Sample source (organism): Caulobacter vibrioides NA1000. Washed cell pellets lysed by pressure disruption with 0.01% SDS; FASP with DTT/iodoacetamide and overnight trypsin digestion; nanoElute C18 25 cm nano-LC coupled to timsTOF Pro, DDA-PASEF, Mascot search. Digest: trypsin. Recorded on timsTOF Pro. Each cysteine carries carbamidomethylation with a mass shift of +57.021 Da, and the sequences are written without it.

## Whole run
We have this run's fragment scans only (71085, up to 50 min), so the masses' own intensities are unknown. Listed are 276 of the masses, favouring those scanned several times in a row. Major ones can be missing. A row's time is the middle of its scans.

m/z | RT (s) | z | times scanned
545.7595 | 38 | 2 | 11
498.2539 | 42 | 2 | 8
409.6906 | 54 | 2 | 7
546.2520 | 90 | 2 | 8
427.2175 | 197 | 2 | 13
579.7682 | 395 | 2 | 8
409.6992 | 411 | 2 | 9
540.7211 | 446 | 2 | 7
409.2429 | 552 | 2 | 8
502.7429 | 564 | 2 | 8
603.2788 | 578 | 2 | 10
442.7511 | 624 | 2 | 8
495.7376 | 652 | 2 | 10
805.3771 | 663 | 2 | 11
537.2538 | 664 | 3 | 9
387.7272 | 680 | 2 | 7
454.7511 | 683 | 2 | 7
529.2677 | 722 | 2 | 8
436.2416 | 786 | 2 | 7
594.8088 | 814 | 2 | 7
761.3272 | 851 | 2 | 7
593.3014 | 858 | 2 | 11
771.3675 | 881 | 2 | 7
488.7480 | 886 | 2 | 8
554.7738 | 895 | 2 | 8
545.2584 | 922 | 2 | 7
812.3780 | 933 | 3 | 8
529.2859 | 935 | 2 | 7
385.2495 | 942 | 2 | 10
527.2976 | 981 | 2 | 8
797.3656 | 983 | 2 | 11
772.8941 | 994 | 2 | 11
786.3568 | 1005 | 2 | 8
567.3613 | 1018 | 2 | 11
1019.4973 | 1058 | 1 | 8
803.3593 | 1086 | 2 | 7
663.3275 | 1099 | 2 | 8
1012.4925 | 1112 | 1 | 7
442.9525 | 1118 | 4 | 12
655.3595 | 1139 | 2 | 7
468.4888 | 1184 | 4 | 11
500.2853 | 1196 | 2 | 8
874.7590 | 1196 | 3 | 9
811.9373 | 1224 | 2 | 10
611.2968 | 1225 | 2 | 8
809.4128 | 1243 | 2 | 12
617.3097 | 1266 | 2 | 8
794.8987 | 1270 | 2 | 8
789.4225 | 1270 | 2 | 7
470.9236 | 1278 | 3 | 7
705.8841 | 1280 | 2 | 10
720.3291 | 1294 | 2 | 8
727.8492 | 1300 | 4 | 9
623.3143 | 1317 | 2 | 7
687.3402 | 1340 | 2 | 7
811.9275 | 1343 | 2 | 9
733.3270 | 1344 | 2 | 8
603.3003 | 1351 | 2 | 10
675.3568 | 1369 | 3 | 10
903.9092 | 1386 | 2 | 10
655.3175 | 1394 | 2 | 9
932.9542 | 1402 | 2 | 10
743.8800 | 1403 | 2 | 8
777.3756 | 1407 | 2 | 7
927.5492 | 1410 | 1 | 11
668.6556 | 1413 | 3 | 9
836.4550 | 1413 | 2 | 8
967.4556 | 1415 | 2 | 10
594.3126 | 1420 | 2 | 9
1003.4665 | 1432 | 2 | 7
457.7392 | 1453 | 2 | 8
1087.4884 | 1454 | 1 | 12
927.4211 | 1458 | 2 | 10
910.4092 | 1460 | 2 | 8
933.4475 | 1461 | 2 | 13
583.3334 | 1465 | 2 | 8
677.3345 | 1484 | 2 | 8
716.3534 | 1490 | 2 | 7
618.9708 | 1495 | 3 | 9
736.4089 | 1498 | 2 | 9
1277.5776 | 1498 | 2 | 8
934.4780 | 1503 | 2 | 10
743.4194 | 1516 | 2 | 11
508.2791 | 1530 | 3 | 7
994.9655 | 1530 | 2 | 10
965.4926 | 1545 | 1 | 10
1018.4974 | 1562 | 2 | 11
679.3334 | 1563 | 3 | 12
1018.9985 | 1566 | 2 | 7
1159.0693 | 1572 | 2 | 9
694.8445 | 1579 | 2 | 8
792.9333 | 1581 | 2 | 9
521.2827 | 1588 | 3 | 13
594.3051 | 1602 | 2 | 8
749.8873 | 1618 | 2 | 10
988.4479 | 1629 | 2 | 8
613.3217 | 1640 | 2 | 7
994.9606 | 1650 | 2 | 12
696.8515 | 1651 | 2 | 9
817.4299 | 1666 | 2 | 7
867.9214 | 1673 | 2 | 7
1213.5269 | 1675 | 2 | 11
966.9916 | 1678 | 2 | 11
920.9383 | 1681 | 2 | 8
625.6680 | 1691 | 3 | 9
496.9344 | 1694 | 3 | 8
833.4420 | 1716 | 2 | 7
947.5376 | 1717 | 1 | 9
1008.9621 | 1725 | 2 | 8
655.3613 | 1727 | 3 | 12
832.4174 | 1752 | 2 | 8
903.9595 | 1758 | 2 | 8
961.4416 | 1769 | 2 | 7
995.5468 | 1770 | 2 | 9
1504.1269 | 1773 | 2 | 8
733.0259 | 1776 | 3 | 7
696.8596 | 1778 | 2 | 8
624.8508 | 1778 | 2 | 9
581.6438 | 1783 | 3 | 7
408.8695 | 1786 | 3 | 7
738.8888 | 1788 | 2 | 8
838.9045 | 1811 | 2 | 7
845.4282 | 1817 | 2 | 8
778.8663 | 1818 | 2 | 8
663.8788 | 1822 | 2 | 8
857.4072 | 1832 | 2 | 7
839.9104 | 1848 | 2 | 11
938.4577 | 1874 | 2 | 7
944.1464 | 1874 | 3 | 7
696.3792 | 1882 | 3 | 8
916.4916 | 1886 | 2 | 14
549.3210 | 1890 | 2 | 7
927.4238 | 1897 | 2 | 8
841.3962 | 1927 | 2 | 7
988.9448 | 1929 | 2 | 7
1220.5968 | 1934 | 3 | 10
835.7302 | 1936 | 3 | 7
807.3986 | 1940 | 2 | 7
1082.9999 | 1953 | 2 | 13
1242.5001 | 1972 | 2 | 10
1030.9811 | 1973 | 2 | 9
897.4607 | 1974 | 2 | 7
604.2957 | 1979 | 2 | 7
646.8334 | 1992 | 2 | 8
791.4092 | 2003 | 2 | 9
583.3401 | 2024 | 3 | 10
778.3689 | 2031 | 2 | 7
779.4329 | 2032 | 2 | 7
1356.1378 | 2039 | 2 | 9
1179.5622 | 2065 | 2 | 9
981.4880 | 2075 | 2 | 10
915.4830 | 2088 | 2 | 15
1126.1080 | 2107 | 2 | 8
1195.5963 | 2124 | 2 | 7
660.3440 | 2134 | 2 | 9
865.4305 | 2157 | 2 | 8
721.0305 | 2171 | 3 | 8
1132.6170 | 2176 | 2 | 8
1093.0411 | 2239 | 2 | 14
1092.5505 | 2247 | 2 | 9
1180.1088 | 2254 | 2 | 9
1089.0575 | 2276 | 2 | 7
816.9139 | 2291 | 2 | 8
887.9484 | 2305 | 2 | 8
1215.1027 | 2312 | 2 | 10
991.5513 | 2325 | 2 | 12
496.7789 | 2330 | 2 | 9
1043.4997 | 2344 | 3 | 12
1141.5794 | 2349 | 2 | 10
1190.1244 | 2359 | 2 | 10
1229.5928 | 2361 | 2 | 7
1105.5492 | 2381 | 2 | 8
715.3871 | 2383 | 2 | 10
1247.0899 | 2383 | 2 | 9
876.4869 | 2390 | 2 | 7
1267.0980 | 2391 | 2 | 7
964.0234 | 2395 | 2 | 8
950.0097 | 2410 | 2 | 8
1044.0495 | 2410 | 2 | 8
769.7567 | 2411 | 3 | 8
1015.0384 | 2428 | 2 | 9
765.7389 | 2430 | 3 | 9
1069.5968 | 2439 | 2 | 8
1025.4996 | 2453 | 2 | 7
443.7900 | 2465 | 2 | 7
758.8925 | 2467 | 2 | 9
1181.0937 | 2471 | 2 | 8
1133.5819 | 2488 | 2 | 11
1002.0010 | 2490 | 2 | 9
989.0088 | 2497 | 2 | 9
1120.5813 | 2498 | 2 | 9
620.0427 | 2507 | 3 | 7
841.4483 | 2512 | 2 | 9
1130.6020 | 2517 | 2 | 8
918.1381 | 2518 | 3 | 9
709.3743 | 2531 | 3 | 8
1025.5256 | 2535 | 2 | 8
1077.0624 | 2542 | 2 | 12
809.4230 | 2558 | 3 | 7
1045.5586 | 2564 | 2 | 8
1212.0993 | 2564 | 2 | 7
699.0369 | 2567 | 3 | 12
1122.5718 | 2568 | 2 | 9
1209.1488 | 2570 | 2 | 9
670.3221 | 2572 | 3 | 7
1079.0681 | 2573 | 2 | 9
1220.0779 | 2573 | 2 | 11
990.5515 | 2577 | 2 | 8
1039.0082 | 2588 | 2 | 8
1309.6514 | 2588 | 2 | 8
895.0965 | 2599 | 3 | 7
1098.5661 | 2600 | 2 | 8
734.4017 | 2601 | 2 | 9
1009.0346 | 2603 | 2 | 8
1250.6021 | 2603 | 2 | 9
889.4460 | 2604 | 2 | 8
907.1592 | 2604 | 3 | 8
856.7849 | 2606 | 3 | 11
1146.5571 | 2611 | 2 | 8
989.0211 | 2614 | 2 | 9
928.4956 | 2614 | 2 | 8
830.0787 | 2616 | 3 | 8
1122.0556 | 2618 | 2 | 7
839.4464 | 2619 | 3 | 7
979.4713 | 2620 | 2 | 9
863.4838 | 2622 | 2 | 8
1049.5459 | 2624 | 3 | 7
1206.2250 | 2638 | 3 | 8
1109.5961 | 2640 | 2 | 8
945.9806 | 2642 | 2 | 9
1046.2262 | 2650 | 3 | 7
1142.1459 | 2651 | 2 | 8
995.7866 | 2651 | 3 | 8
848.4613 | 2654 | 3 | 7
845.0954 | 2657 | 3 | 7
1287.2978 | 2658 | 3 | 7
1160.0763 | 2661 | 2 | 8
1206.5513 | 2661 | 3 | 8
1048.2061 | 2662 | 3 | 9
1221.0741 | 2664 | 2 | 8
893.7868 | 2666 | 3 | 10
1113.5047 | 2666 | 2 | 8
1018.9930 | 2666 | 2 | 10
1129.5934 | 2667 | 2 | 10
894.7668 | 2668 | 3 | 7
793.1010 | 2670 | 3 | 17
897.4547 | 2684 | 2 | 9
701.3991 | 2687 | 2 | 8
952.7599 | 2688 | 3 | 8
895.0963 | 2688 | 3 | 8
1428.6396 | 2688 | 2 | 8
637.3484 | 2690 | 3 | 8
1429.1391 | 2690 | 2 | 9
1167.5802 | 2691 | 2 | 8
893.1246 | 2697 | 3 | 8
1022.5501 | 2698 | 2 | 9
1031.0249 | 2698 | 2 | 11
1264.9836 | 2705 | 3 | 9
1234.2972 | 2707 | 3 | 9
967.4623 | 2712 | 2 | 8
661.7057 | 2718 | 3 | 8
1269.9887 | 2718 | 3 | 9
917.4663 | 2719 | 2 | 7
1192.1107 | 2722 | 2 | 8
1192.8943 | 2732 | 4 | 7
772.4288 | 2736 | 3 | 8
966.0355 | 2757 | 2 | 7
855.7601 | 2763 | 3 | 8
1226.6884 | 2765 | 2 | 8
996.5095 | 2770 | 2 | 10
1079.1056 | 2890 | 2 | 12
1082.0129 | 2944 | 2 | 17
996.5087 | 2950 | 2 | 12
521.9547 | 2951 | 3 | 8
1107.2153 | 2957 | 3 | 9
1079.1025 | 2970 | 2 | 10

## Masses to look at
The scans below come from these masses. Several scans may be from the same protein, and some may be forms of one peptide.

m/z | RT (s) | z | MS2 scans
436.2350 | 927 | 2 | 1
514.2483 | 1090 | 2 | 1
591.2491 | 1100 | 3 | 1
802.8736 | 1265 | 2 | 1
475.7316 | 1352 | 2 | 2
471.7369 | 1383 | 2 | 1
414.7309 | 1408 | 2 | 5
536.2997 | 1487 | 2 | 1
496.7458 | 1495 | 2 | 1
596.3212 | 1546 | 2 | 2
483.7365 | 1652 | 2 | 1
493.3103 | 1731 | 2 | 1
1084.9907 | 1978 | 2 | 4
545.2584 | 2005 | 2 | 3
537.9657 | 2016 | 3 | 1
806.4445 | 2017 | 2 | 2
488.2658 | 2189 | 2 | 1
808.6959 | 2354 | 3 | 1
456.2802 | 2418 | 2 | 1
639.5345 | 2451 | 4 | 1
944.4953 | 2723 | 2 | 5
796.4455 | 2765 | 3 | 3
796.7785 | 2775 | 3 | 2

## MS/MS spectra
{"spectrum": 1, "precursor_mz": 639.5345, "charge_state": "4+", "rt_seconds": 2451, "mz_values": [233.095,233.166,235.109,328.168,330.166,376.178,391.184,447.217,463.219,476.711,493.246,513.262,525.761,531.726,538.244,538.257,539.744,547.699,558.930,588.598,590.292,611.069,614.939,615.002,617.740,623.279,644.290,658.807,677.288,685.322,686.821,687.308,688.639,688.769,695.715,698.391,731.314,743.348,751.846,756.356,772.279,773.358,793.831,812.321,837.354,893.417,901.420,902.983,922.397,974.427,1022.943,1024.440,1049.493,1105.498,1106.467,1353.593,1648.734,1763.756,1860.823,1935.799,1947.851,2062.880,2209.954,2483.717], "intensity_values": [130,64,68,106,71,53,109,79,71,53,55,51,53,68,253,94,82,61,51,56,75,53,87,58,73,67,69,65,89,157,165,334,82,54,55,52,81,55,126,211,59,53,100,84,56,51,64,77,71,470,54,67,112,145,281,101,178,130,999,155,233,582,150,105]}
Match: MTLFDSPDFEGHEGVHAFFDEK
Confidence: 99%
Protein: Glutamate dehydrogenase/leucine dehydrogenase (CCNA_02164, A0A0H3CBC2)
Assigned peaks: 1860.823: y16, 2062.880: y18, 974.427: y17++, 1947.851: y17, 756.356: y6, 1648.734: y14, 686.821: y12++, 685.322: y5, 2209.954: y19, 1105.498: y19++, 233.095: b2, 1763.756: y15, 1049.493: y9, 391.184: y3, 328.168: b3-H2O, 538.257: y4, 677.288: b6-H2O, 447.217: y7++, 463.219: LFDS internal, 922.397: y16-NH3++, 588.598: y15+++, 493.246: b4, 1022.943: y18-H2O++, 893.417: y7

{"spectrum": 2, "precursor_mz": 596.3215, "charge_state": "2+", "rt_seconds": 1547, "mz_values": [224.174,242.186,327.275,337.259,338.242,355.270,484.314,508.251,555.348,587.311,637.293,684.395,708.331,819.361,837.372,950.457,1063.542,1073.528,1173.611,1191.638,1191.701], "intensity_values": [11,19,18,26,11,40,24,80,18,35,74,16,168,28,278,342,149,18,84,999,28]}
Match: KLIEAEGFER
Confidence: 99%
Protein: 2-oxoglutarate dehydrogenase E1 component (sucA, A0A0H3C4B5)
Assigned peaks: 1191.638: precursor, 950.457: y8, 837.372: y7, 708.331: y6, 1063.542: y9, 508.251: y4, 637.293: y5, 355.270: b3, 587.311: precursor-H2O++, 819.361: y7-H2O, 337.259: b3-H2O, 484.314: b4, 242.186: b2, 327.275: a3, 555.348: b5, 684.395: b6, 224.174: b2-H2O, 338.242: b3-NH3

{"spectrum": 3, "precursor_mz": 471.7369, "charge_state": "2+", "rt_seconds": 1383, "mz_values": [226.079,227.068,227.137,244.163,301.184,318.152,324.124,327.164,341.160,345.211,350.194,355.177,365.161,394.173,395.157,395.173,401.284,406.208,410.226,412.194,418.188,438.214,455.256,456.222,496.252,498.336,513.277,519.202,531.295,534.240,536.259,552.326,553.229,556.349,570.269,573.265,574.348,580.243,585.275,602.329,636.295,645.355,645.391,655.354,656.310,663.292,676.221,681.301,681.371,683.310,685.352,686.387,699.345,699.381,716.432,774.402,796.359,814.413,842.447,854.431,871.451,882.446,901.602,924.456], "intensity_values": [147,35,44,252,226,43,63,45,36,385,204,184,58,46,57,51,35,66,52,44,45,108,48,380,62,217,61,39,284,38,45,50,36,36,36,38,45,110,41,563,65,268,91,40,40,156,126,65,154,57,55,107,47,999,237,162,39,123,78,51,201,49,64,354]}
Match: QDPAWTPK
Confidence: 99%
Protein: 2-oxoglutarate dehydrogenase E1 component (sucA, A0A0H3C4B5)
Assigned peaks: 699.381: y6, 602.329: y5, 345.211: y3, 456.222: PAWT internal, 531.295: y4, 244.163: y2, 350.194: y6++, 355.177: PAW internal, 681.371: y6-H2O, 226.079: b2-H2O, 814.413: y7, 580.243: b5-H2O, 681.301: b6-H2O, 324.124: b3-NH3, 513.277: y4-H2O, 395.157: b4-NH3, 394.173: b4-H2O, 227.137: y2-NH3, 796.359: b7, 227.068: b2-NH3

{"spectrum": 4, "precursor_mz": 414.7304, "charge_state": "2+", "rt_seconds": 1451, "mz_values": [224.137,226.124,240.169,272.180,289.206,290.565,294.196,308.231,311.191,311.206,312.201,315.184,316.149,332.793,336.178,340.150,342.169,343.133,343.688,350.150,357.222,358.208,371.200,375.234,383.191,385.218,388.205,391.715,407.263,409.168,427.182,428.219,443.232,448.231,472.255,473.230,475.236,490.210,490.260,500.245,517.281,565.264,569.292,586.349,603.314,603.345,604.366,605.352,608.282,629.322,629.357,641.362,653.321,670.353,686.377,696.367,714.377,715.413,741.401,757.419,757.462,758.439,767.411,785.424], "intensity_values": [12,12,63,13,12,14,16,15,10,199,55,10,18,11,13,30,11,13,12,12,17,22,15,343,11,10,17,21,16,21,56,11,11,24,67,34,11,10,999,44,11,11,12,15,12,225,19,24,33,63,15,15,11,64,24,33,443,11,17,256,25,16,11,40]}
Match: AAT[Dehydrated]LDSLR
Confidence: 90%
Protein: 2-oxoglutarate dehydrogenase E1 component (sucA, A0A0H3C4B5)
Assigned peaks: 490.260: y4, 375.234: y3, 757.419: y7, 603.345: y5, 472.255: y4-H2O, 473.230: y4-NH3, 686.377: y6, 358.208: y3-NH3, 316.149: LDS internal, 357.222: y3-H2O, 383.191: AT[Dehydrated]LD internal

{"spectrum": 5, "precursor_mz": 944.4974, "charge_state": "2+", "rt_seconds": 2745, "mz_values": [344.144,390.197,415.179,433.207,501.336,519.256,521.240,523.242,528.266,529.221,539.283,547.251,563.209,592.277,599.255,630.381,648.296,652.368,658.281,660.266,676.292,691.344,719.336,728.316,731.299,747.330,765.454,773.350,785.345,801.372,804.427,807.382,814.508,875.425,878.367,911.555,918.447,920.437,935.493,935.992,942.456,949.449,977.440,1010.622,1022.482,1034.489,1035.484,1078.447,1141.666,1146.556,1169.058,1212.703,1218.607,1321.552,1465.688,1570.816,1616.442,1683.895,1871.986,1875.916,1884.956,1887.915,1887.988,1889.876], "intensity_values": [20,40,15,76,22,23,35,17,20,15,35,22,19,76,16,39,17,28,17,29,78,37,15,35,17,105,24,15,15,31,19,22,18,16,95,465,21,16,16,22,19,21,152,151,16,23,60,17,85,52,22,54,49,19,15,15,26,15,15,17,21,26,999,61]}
Match: FGLDGGEAMVPALEQIIK
Confidence: 99%
Protein: 2-oxoglutarate dehydrogenase E1 component (sucA, A0A0H3C4B5)
Assigned peaks: 1887.988: precursor, 911.555: y8, 977.440: b10, 1010.622: y9, 747.330: b8, 878.367: b9, 1141.666: y10, 676.292: b7, 433.207: b4, 1212.703: y11, 630.381: y5, 539.283: PALEQ internal, 652.368: PALEQI internal, 519.256: a6, 501.336: y4, 547.251: b6, 935.992: precursor-NH3++, 949.449: a10, 814.508: y7, 648.296: a7, 658.281: b7-H2O, 935.493: precursor-H2O++, 719.336: a8, 1570.816: y15, 1683.895: y16

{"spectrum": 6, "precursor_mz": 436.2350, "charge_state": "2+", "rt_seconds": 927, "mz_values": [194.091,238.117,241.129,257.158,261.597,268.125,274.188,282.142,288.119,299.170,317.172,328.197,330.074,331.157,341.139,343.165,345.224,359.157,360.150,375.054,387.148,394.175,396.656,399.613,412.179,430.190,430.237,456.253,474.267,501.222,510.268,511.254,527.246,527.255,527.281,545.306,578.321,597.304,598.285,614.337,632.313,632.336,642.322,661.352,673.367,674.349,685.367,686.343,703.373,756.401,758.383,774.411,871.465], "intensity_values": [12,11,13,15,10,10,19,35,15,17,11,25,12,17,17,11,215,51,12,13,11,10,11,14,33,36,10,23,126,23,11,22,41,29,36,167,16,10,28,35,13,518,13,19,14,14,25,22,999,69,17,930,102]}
Match: PAASAEAVR
Confidence: 99%
Protein: 2-oxoglutarate dehydrogenase E1 component (sucA, A0A0H3C4B5)
Assigned peaks: 703.373: y7, 774.411: y8, 632.336: y6, 345.224: y3, 545.306: y5, 474.267: y4, 871.465: precursor, 756.401: y8-H2O, 359.157: ASAE internal, 527.246: b6, 598.285: b7, 328.197: y3-NH3, 685.367: y7-H2O, 456.253: y4-H2O, 686.343: y7-NH3, 274.188: y2, 288.119: SAE internal, 257.158: y2-NH3

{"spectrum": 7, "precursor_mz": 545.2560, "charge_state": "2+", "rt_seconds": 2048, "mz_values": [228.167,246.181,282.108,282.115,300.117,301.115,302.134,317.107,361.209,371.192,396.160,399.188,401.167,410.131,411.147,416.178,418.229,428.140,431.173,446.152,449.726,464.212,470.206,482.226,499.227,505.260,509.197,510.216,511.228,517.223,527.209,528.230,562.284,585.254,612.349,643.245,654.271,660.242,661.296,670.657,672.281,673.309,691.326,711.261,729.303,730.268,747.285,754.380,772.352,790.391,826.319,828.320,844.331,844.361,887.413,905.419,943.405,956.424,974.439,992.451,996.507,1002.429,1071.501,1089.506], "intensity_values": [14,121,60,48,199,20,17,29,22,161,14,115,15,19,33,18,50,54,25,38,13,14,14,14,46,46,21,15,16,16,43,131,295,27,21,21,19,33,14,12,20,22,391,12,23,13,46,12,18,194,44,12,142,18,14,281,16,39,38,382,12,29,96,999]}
Match: PSDVEGSGDVK
Confidence: 99%
Protein: 2-oxoglutarate dehydrogenase E1 component (sucA, A0A0H3C4B5)
Assigned peaks: 1089.506: precursor, 691.326: y7, 992.451: y10, 562.284: y6, 905.419: y9, 300.117: b3, 790.391: y8, 371.192: a4, 844.331: b9, 528.230: b5, 246.181: y2, 399.188: b4, 282.108: b3-H2O, 418.229: y4, 505.260: y5, 826.319: b9-H2O, 974.439: y10-H2O, 317.107: GSGD internal, 585.254: b6, 431.173: SDVE internal, 729.303: b8, 673.309: y7-H2O, 361.209: y3, 672.281: b7, 654.271: b7-H2O, 302.134: SDV internal, 943.405: b10, 510.216: b5-H2O, 401.167: DVEG internal, 887.413: y9-H2O

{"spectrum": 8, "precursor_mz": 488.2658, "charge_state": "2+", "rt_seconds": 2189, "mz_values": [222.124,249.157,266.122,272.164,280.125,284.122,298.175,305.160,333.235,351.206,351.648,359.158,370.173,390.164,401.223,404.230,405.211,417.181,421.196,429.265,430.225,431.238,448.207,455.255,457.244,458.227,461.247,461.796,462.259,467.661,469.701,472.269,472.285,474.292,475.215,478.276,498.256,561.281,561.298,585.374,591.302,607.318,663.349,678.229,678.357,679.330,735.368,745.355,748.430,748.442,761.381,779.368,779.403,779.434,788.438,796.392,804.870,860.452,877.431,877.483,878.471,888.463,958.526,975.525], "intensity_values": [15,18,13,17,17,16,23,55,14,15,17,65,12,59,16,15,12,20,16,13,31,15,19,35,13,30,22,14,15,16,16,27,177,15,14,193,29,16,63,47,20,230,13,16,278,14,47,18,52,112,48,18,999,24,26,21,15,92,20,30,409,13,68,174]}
Match: PVTAEGVFR
Confidence: 99%
Protein: Glutamate dehydrogenase/leucine dehydrogenase (CCNA_02164, A0A0H3CBC2)
Assigned peaks: 779.403: y7, 878.471: y8, 678.357: y6, 607.318: y5, 478.276: y4, 975.525: precursor, 860.452: y8-H2O, 305.160: y2-NH3, 498.256: b5, 298.175: b3, 461.247: y4-NH3, 351.206: b4-H2O, 404.230: y3-NH3

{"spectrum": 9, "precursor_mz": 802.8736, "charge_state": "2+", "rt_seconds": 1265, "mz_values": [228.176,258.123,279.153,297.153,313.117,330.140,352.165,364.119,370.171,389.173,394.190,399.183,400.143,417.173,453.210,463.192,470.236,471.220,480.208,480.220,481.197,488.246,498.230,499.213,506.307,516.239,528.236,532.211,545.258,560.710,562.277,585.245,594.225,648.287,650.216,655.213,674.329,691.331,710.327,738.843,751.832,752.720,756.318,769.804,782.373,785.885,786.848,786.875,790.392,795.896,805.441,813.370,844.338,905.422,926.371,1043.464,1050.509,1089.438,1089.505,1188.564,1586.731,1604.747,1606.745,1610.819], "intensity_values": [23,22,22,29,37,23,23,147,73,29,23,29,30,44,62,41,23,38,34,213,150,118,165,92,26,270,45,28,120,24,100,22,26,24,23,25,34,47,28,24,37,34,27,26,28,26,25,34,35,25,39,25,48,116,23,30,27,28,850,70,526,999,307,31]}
Against scan 7, the neutral mass is about 515.24 Da heavier. The peaks in common include that scan's y6, y7, y8 and y9. Moved by the same mass: scan 7's b5 to 1043.464 (b11 here).
Match: QGGSSVPSDVEGSGDVK
Confidence: 99%
Protein: 2-oxoglutarate dehydrogenase E1 component (sucA, A0A0H3C4B5)
Assigned peaks: 1089.505: y11, 516.239: b6, 498.230: b6-H2O, 545.258: y11++, 488.246: a6, 905.422: y9, 562.277: y6, 499.213: b6-NH3, 1188.564: y12, 453.210: y9++, 691.331: y7, 417.173: b5, 313.117: b4-NH3, 790.392: y8, 1043.464: b11, 400.143: b5-NH3, 710.327: y15++, 738.843: y16++, 330.140: b4

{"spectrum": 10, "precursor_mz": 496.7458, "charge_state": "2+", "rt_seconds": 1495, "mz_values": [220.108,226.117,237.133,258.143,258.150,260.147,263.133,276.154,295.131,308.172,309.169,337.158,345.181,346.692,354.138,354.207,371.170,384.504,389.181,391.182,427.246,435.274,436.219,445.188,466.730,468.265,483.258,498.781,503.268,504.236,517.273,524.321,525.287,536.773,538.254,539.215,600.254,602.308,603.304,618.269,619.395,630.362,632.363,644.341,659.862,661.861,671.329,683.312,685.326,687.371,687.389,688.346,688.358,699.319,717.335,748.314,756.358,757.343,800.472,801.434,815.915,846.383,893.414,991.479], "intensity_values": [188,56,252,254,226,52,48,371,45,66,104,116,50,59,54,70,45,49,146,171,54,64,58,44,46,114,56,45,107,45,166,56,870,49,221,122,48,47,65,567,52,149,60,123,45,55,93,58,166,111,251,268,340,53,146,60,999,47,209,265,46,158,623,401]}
Compared with scan 1, this peptide measures about 1562.63 Da lighter. The peaks in common include that scan's y3, y4, y5, y6 and y7.
Match: VHAFFDEK
Confidence: 99%
Protein: Glutamate dehydrogenase/leucine dehydrogenase (CCNA_02164, A0A0H3CBC2)
Assigned peaks: 756.358: y6, 893.414: y7, 276.154: y2, 258.143: y2-H2O, 237.133: b2, 538.254: y4, 391.182: y3, 685.326: y5, 846.383: b7, 717.335: b6, 539.215: FFDE internal, 308.172: b3, 699.319: b6-H2O, 602.308: b5

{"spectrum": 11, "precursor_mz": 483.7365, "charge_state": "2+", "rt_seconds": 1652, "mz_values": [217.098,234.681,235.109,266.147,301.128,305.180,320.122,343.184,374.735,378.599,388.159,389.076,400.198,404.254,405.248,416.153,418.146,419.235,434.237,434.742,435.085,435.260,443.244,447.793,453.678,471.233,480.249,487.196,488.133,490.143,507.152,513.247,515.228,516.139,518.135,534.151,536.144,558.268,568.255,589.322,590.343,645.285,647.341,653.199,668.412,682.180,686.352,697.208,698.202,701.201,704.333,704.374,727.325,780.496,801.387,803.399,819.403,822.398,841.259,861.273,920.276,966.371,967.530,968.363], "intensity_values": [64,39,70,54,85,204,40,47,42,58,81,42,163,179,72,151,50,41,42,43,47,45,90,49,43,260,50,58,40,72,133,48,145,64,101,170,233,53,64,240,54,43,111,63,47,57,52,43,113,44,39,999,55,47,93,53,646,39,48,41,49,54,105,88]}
Match: FDGGWVASK
Confidence: 99%
Protein: Glutamate dehydrogenase/leucine dehydrogenase (CCNA_02164, A0A0H3CBC2)
Assigned peaks: 704.374: y7, 819.403: y8, 305.180: y3, 404.254: y4, 400.198: GGWV internal, 416.153: DGGW internal, 647.341: y6, 801.387: y8-H2O, 301.128: GGW internal, 235.109: a2, 686.352: y7-H2O, 320.122: b3

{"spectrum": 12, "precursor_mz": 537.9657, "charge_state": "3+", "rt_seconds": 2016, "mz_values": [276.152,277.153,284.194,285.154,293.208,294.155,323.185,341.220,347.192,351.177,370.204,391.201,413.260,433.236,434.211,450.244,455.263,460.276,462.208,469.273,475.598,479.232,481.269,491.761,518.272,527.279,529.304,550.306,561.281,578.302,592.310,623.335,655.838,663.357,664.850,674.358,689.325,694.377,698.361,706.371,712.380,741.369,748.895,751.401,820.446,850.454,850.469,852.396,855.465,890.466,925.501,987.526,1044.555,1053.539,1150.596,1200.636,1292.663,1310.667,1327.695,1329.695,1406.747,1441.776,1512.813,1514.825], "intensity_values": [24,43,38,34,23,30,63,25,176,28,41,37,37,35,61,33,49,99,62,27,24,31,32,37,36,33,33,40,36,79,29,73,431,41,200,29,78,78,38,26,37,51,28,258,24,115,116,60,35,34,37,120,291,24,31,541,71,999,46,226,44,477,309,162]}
Match: VAIQGVGHVGAYLAEK
Confidence: 99%
Protein: Glutamate dehydrogenase/leucine dehydrogenase (CCNA_02164, A0A0H3CBC2)
Assigned peaks: 1310.667: y13-H2O, 1200.636: y12, 1441.776: y14, 655.838: y13-H2O++, 1512.813: y15, 1044.555: y10, 751.401: y7, 664.850: y13++, 347.192: y3, 987.526: y9, 850.469: y8, 460.276: y4, 694.377: y6, 623.335: y5, 277.153: YL internal, 284.194: b3, 712.380: y14-H2O++, 285.154: QGV internal, 294.155: VGH internal, 592.310: y12-NH3++, 351.177: GVGH internal, 469.273: b5, 276.152: y2

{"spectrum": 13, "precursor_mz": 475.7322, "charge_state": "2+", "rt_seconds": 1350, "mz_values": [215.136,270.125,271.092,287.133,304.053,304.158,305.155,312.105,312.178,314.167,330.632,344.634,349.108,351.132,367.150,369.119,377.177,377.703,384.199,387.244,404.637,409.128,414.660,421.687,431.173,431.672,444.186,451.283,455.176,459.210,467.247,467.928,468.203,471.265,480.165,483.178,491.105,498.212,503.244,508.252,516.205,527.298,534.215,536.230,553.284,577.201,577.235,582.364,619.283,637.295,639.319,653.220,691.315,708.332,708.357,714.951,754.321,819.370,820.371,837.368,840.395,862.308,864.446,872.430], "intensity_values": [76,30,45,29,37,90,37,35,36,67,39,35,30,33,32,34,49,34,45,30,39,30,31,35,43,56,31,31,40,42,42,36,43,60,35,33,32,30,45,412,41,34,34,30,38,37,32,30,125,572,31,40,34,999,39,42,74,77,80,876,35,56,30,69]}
Compared with scan 2, the neutral mass is about 241.18 Da lighter. Shared peaks include scan 2's y4, y5, y6 and y7. Moved by the same mass: scan 2's b5 to 314.167 (b3 here).
Match: IEAEGFER
Confidence: 99%
Protein: 2-oxoglutarate dehydrogenase E1 component (sucA, A0A0H3C4B5)
Assigned peaks: 708.332: y6, 837.368: y7, 637.295: y5, 508.252: y4, 619.283: y5-H2O, 304.158: y2, 820.371: y7-H2O isotope, 819.370: y7-H2O, 215.136: a2, 314.167: b3, 691.315: y6-NH3, 287.133: y2-NH3

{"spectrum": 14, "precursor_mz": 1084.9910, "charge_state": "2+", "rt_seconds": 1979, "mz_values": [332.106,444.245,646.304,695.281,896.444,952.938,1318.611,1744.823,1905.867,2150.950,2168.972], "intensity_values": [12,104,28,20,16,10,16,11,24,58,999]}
Match: TYCGNVGVQYMHISDPAEK
Confidence: 90%
Protein: 2-oxoglutarate dehydrogenase E1 component (sucA, A0A0H3C4B5)
Assigned peaks: 2168.972: precursor, 444.245: y4, 646.304: y6, 695.281: b6, 1318.611: y11, 896.444: y8, 1744.823: y16, 952.938: y17++

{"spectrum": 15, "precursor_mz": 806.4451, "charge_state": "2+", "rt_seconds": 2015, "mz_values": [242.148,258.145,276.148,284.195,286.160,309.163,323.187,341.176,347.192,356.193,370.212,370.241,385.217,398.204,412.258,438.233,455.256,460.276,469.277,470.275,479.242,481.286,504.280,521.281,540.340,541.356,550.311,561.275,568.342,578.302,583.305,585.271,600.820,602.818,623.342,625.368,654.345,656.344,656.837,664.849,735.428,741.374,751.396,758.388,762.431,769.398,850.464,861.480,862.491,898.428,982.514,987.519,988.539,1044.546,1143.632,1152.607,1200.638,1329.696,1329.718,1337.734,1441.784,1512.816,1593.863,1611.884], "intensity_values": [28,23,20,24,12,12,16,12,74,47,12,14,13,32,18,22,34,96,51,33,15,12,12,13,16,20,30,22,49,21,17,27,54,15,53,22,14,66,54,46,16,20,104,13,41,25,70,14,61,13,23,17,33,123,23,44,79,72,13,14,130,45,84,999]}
The same neutral mass as scan 12, at another charge and at about the same time. Recurring here: scan 12's y7, y8, y9, y10, y12, y13++, y14 and y15.
Match: VAIQGVGHVGAYLAEK
Confidence: 99%
Protein: Glutamate dehydrogenase/leucine dehydrogenase (CCNA_02164, A0A0H3CBC2)
Assigned peaks: 1611.884: precursor, 1441.784: y14, 1044.546: y10, 751.396: y7, 460.276: y4, 1200.638: y12, 347.192: y3, 850.464: y8, 656.344: y13-NH3++, 600.820: y12++, 623.342: y5, 469.277: b5, 568.342: b6, 664.849: y13++, 1512.816: y15, 1152.607: b12, 762.431: b8, 284.195: b3, 258.145: y2-H2O, 1143.632: y11, 625.368: b7, 412.258: b4, 987.519: y9, 861.480: b9

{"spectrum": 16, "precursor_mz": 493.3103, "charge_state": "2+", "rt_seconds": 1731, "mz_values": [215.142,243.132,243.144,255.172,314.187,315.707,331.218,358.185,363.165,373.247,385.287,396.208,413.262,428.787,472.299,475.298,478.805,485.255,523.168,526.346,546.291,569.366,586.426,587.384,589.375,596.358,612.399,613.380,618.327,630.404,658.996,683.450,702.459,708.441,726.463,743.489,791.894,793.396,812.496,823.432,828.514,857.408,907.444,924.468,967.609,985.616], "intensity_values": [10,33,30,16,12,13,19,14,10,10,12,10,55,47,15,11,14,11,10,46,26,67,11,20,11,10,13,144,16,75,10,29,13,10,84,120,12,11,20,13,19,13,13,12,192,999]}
Match: EILSIVRR
Confidence: 99%
Protein: 2-oxoglutarate dehydrogenase E1 component (sucA, A0A0H3C4B5)
Assigned peaks: 985.616: precursor, 613.380: y5-NH3, 743.489: y6, 726.463: y6-NH3, 630.404: y5, 413.262: y3-NH3, 428.787: y7++, 526.346: y4-NH3, 243.132: b2, 331.218: y2, 315.707: y5++, 612.399: y5-H2O, 215.142: a2

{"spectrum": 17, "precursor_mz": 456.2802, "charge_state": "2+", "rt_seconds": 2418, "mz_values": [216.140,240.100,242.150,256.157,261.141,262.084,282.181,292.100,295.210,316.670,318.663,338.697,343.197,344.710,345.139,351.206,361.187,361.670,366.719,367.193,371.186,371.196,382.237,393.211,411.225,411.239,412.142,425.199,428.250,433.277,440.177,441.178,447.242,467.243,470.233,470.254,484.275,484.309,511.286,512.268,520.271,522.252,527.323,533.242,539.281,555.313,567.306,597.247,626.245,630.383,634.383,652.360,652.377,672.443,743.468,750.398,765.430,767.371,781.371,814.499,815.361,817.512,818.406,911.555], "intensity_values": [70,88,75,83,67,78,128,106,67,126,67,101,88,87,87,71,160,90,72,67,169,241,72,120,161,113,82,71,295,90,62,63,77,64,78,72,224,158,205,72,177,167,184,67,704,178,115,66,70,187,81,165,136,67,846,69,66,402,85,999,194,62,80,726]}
Match: PALEQIIK
Confidence: 99%
Protein: 2-oxoglutarate dehydrogenase E1 component (sucA, A0A0H3C4B5)
Assigned peaks: 814.499: y7, 743.468: y6, 911.555: precursor, 539.281: b5, 484.275: LEQI internal, 511.286: a5, 630.383: y5, 522.252: b5-NH3, 652.360: b6, 411.225: b4, 484.309: y4-NH3, 282.181: b3, 393.211: b4-H2O

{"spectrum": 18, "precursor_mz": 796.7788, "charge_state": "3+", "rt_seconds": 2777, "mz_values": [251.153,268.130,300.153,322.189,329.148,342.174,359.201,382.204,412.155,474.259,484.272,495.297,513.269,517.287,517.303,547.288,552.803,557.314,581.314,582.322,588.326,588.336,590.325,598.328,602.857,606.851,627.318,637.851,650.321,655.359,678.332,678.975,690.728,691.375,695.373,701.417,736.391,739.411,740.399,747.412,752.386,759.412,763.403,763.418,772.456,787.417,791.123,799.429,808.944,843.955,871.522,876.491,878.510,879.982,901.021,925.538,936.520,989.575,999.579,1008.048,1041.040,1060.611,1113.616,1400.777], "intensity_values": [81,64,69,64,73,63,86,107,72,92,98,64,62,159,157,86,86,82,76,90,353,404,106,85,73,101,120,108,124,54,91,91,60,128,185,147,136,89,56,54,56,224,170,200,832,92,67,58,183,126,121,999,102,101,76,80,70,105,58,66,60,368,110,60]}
Match: LHAAGAELIIADVNQVALAEVAAK via the M+1 peak
Confidence: 40%
Other candidates: LHAAGAELIIADVN[Deamidated]QVALAEVAAK (prob. 40%)
Protein: Glutamate dehydrogenase/leucine dehydrogenase (CCNA_02164, A0A0H3CBC2), if the peptide is right
Assigned peaks for the first candidate: 876.491: b9, 772.456: y8, 588.336: y6, 1060.611: b11, 588.326: b12++, 763.403: b8, 517.303: y5, 701.417: y7, 691.375: y14-NH3++, 843.955: b17++, 650.321: b7, 871.522: y9, 1113.616: y11, 637.851: b13++, 382.204: b8++, 989.575: b10, 606.851: y12++, 598.328: y12-NH3++, 557.314: y11++, 251.153: b2, 300.153: IAD internal, 322.189: b3, 495.297: b10++, 342.174: VNQ internal, 799.429: b16-H2O++, 999.579: y10, 655.359: y13-H2O++, 747.412: y15-H2O++

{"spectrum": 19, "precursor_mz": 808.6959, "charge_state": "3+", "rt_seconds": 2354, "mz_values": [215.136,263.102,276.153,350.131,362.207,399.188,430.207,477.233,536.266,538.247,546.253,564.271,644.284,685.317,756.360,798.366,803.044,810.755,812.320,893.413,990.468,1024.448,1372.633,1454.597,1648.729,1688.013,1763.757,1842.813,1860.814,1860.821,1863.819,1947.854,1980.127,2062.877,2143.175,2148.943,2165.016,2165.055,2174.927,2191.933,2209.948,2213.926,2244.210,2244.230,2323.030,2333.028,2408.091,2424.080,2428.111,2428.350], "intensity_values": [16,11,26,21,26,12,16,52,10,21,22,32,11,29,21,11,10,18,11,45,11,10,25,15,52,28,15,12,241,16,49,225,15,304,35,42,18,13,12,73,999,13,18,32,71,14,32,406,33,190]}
Relative to scan 1, this peptide measures about 131.04 Da lighter. The peaks in common include scan 1's y6, y7, y14, y15, y16, y17, y18 and y19. Moved by the same mass: that scan's b4 to 362.207 (b3 here).
Match: TLFDSPDFEGHEGVHAFFDEK
Confidence: 99%
Protein: Glutamate dehydrogenase/leucine dehydrogenase (CCNA_02164, A0A0H3CBC2)
Assigned peaks: 2209.948: y19, 2424.080: precursor, 2062.877: y18, 1947.854: y17, 2191.933: y19-H2O, 2323.030: y20, 477.233: b4, 1648.729: y14, 893.413: y7, 2148.943: b19, 564.271: b5, 685.317: y5, 362.207: b3, 276.153: y2, 1372.633: y12, 546.253: b5-H2O, 538.247: y4, 756.360: y6, 215.136: b2, 1860.821: y16, 1763.757: y15, 1842.813: y16-H2O, 263.102: FD internal

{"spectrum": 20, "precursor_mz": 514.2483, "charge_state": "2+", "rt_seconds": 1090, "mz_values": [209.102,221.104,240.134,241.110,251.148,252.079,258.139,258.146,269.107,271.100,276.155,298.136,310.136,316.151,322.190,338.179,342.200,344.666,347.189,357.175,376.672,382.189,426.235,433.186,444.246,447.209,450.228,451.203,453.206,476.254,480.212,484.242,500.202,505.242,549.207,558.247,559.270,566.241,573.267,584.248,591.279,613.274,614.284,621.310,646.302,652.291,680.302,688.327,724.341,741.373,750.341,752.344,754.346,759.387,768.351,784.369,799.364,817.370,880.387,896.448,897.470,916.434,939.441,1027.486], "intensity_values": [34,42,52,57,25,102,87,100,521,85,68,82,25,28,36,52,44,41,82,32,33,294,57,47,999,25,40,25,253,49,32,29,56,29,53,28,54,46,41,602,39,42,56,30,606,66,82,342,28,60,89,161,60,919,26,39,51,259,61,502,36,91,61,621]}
Against scan 14, this peptide measures about 1141.49 Da lighter. Recurring here: that scan's y4, y6 and y8.
Match: MHISDPAEK
Confidence: 99%
Protein: 2-oxoglutarate dehydrogenase E1 component (sucA, A0A0H3C4B5)
Assigned peaks: 444.246: y4, 759.387: y7, 1027.486: precursor, 646.302: y6, 584.248: b5, 269.107: b2, 896.448: y8, 382.189: b3, 453.206: HISD internal, 752.344: b7, 258.146: y2-H2O, 347.189: y3, 276.155: y2, 741.373: y7-H2O, 241.110: a2, 426.235: y4-H2O, 559.270: y5, 338.179: HIS internal, 566.241: b5-H2O, 376.672: b7++, 505.242: precursor-H2O++, 724.341: a7, 316.151: ISD internal, 251.148: HI internal

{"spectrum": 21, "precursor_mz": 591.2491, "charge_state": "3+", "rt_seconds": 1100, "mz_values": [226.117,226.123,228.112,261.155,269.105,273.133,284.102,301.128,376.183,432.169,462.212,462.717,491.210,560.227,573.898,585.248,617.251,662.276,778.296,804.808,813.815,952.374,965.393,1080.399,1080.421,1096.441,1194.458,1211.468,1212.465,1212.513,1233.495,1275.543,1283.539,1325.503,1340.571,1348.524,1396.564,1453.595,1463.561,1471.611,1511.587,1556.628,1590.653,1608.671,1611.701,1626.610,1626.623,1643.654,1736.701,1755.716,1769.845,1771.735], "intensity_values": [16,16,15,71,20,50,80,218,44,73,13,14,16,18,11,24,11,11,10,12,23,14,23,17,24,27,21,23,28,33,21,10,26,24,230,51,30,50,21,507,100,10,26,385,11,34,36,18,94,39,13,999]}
Match: YHMGASSDREFDDNK
Confidence: 99%
Protein: 2-oxoglutarate dehydrogenase E1 component (sucA, A0A0H3C4B5)
Assigned peaks: 1771.735: precursor, 1471.611: y13, 1608.671: y14, 1340.571: y12, 301.128: b2, 1511.587: b13, 432.169: b3, 261.155: y2, 273.133: a2, 1453.595: y13-H2O, 376.183: y3, 1212.513: y10, 1396.564: b12, 1283.539: y11, 1590.653: y14-H2O, 585.248: precursor-H2O+++, 269.105: HM internal, 560.227: b5, 491.210: y4, 462.717: y7++ isotope, 462.212: y7++, 804.808: b14-NH3++, 662.276: y12-NH3++

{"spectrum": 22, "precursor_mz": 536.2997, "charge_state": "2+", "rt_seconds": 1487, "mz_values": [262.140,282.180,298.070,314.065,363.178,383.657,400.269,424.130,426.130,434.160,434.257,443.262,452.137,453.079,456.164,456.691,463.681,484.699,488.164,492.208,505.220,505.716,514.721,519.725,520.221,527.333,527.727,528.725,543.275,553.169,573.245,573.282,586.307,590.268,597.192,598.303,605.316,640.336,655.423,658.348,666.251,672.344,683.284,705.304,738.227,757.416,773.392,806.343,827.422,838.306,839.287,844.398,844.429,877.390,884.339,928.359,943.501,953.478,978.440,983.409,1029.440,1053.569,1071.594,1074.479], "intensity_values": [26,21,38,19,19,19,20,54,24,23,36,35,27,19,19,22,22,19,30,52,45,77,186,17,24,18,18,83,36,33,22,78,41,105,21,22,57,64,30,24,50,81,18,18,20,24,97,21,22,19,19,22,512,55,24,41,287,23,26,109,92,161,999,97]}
Match: KVATVRPDW
Confidence: 99%
Protein: 2-oxoglutarate dehydrogenase E1 component (sucA, A0A0H3C4B5)
Assigned peaks: 1071.594: precursor, 844.429: y7, 943.501: y8, 773.392: y6, 672.344: y5, 573.282: y4, 434.257: b8++, 655.423: b6, 282.180: b3-NH3

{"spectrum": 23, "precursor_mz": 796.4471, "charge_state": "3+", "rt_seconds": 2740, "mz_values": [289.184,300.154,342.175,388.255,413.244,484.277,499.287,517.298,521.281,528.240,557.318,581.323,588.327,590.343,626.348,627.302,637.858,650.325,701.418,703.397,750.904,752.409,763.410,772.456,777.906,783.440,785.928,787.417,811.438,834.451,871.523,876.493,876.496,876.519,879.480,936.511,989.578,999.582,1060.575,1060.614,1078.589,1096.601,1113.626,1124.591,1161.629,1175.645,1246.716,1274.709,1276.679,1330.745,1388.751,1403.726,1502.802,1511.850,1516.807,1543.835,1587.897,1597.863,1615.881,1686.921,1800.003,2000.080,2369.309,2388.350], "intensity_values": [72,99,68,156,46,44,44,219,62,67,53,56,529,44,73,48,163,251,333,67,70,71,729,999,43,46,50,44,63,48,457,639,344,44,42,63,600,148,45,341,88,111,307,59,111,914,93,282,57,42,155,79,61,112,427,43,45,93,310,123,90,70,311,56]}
Match: LHAAGAELIIADVNQVALAEVAAK
Confidence: 99%
Protein: Glutamate dehydrogenase/leucine dehydrogenase (CCNA_02164, A0A0H3CBC2)
Assigned peaks: 772.456: y8, 1175.645: b12, 763.410: b8, 876.493: b9, 989.578: b10, 871.523: y9, 1516.807: b15, 1060.614: b11, 701.418: y7, 1615.881: b16, 1113.626: y11, 1274.709: b13, 650.325: b7, 517.298: y5, 637.858: b13++, 388.255: y4, 1388.751: b14, 999.582: y10, 1686.921: b17, 1511.850: y15, 1096.601: y11-NH3, 300.154: IAD internal, 1246.716: a13, 1597.863: b16-H2O, 1800.003: b18, 289.184: y3, 2000.080: b20, 342.175: VNQ internal, 521.281: b6, 557.318: y11++, 1060.575: y22-NH3++, 499.287: y5-H2O

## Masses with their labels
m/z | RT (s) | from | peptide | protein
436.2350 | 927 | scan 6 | PAASAEAVR | sucA
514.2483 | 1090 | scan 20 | MHISDPAEK | sucA
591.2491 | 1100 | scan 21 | YHMGASSDREFDDNK | sucA
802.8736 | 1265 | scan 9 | QGGSSVPSDVEGSGDVK | sucA
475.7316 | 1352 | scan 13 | IEAEGFER | sucA
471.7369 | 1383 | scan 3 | QDPAWTPK | sucA
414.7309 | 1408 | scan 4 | AAT[Dehydrated]LDSLR | sucA
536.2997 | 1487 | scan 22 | KVATVRPDW | sucA
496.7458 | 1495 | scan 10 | VHAFFDEK | Glutamate dehydrogenase/leucine dehydrogenase (A0A0H3CBC2)
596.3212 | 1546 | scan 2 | KLIEAEGFER | sucA
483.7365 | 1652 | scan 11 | FDGGWVASK | Glutamate dehydrogenase/leucine dehydrogenase (A0A0H3CBC2)
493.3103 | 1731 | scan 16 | EILSIVRR | sucA
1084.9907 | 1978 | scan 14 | TYCGNVGVQYMHISDPAEK | sucA
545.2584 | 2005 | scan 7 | PSDVEGSGDVK | sucA
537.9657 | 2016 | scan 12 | VAIQGVGHVGAYLAEK | Glutamate dehydrogenase/leucine dehydrogenase (A0A0H3CBC2)
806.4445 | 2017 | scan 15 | VAIQGVGHVGAYLAEK | Glutamate dehydrogenase/leucine dehydrogenase (A0A0H3CBC2)
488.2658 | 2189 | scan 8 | PVTAEGVFR | Glutamate dehydrogenase/leucine dehydrogenase (A0A0H3CBC2)
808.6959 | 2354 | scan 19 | TLFDSPDFEGHEGVHAFFDEK | Glutamate dehydrogenase/leucine dehydrogenase (A0A0H3CBC2)
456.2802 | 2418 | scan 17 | PALEQIIK | sucA
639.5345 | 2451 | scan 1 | MTLFDSPDFEGHEGVHAFFDEK | Glutamate dehydrogenase/leucine dehydrogenase (A0A0H3CBC2)
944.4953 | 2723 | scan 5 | FGLDGGEAMVPALEQIIK | sucA
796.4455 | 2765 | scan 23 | LHAAGAELIIADVNQVALAEVAAK | Glutamate dehydrogenase/leucine dehydrogenase (A0A0H3CBC2)
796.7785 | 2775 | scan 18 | LHAAGAELIIADVNQVALAEVAAK via the M+1 peak (only a guess) | Glutamate dehydrogenase/leucine dehydrogenase (A0A0H3CBC2), if the peptide is right

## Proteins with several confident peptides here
- Scans 1, 8, 10, 11, 12, 15, 19 and 23: 7 peptides of Glutamate dehydrogenase/leucine dehydrogenase (CCNA_02164, A0A0H3CBC2). These scans cover residues 1-22, 148-156, 175-214 and 306-314 of its 353 residues. Scan 18 may belong here too.
- Scans 2, 3, 4, 5, 6, 7, 9, 13, 14, 16, 17, 20, 21 and 22: 14 peptides of 2-oxoglutarate dehydrogenase E1 component (sucA, A0A0H3C4B5). These scans cover residues 63-79, 107-123, 186-212, 239-248, 260-277 and 316-347 of its 987 residues.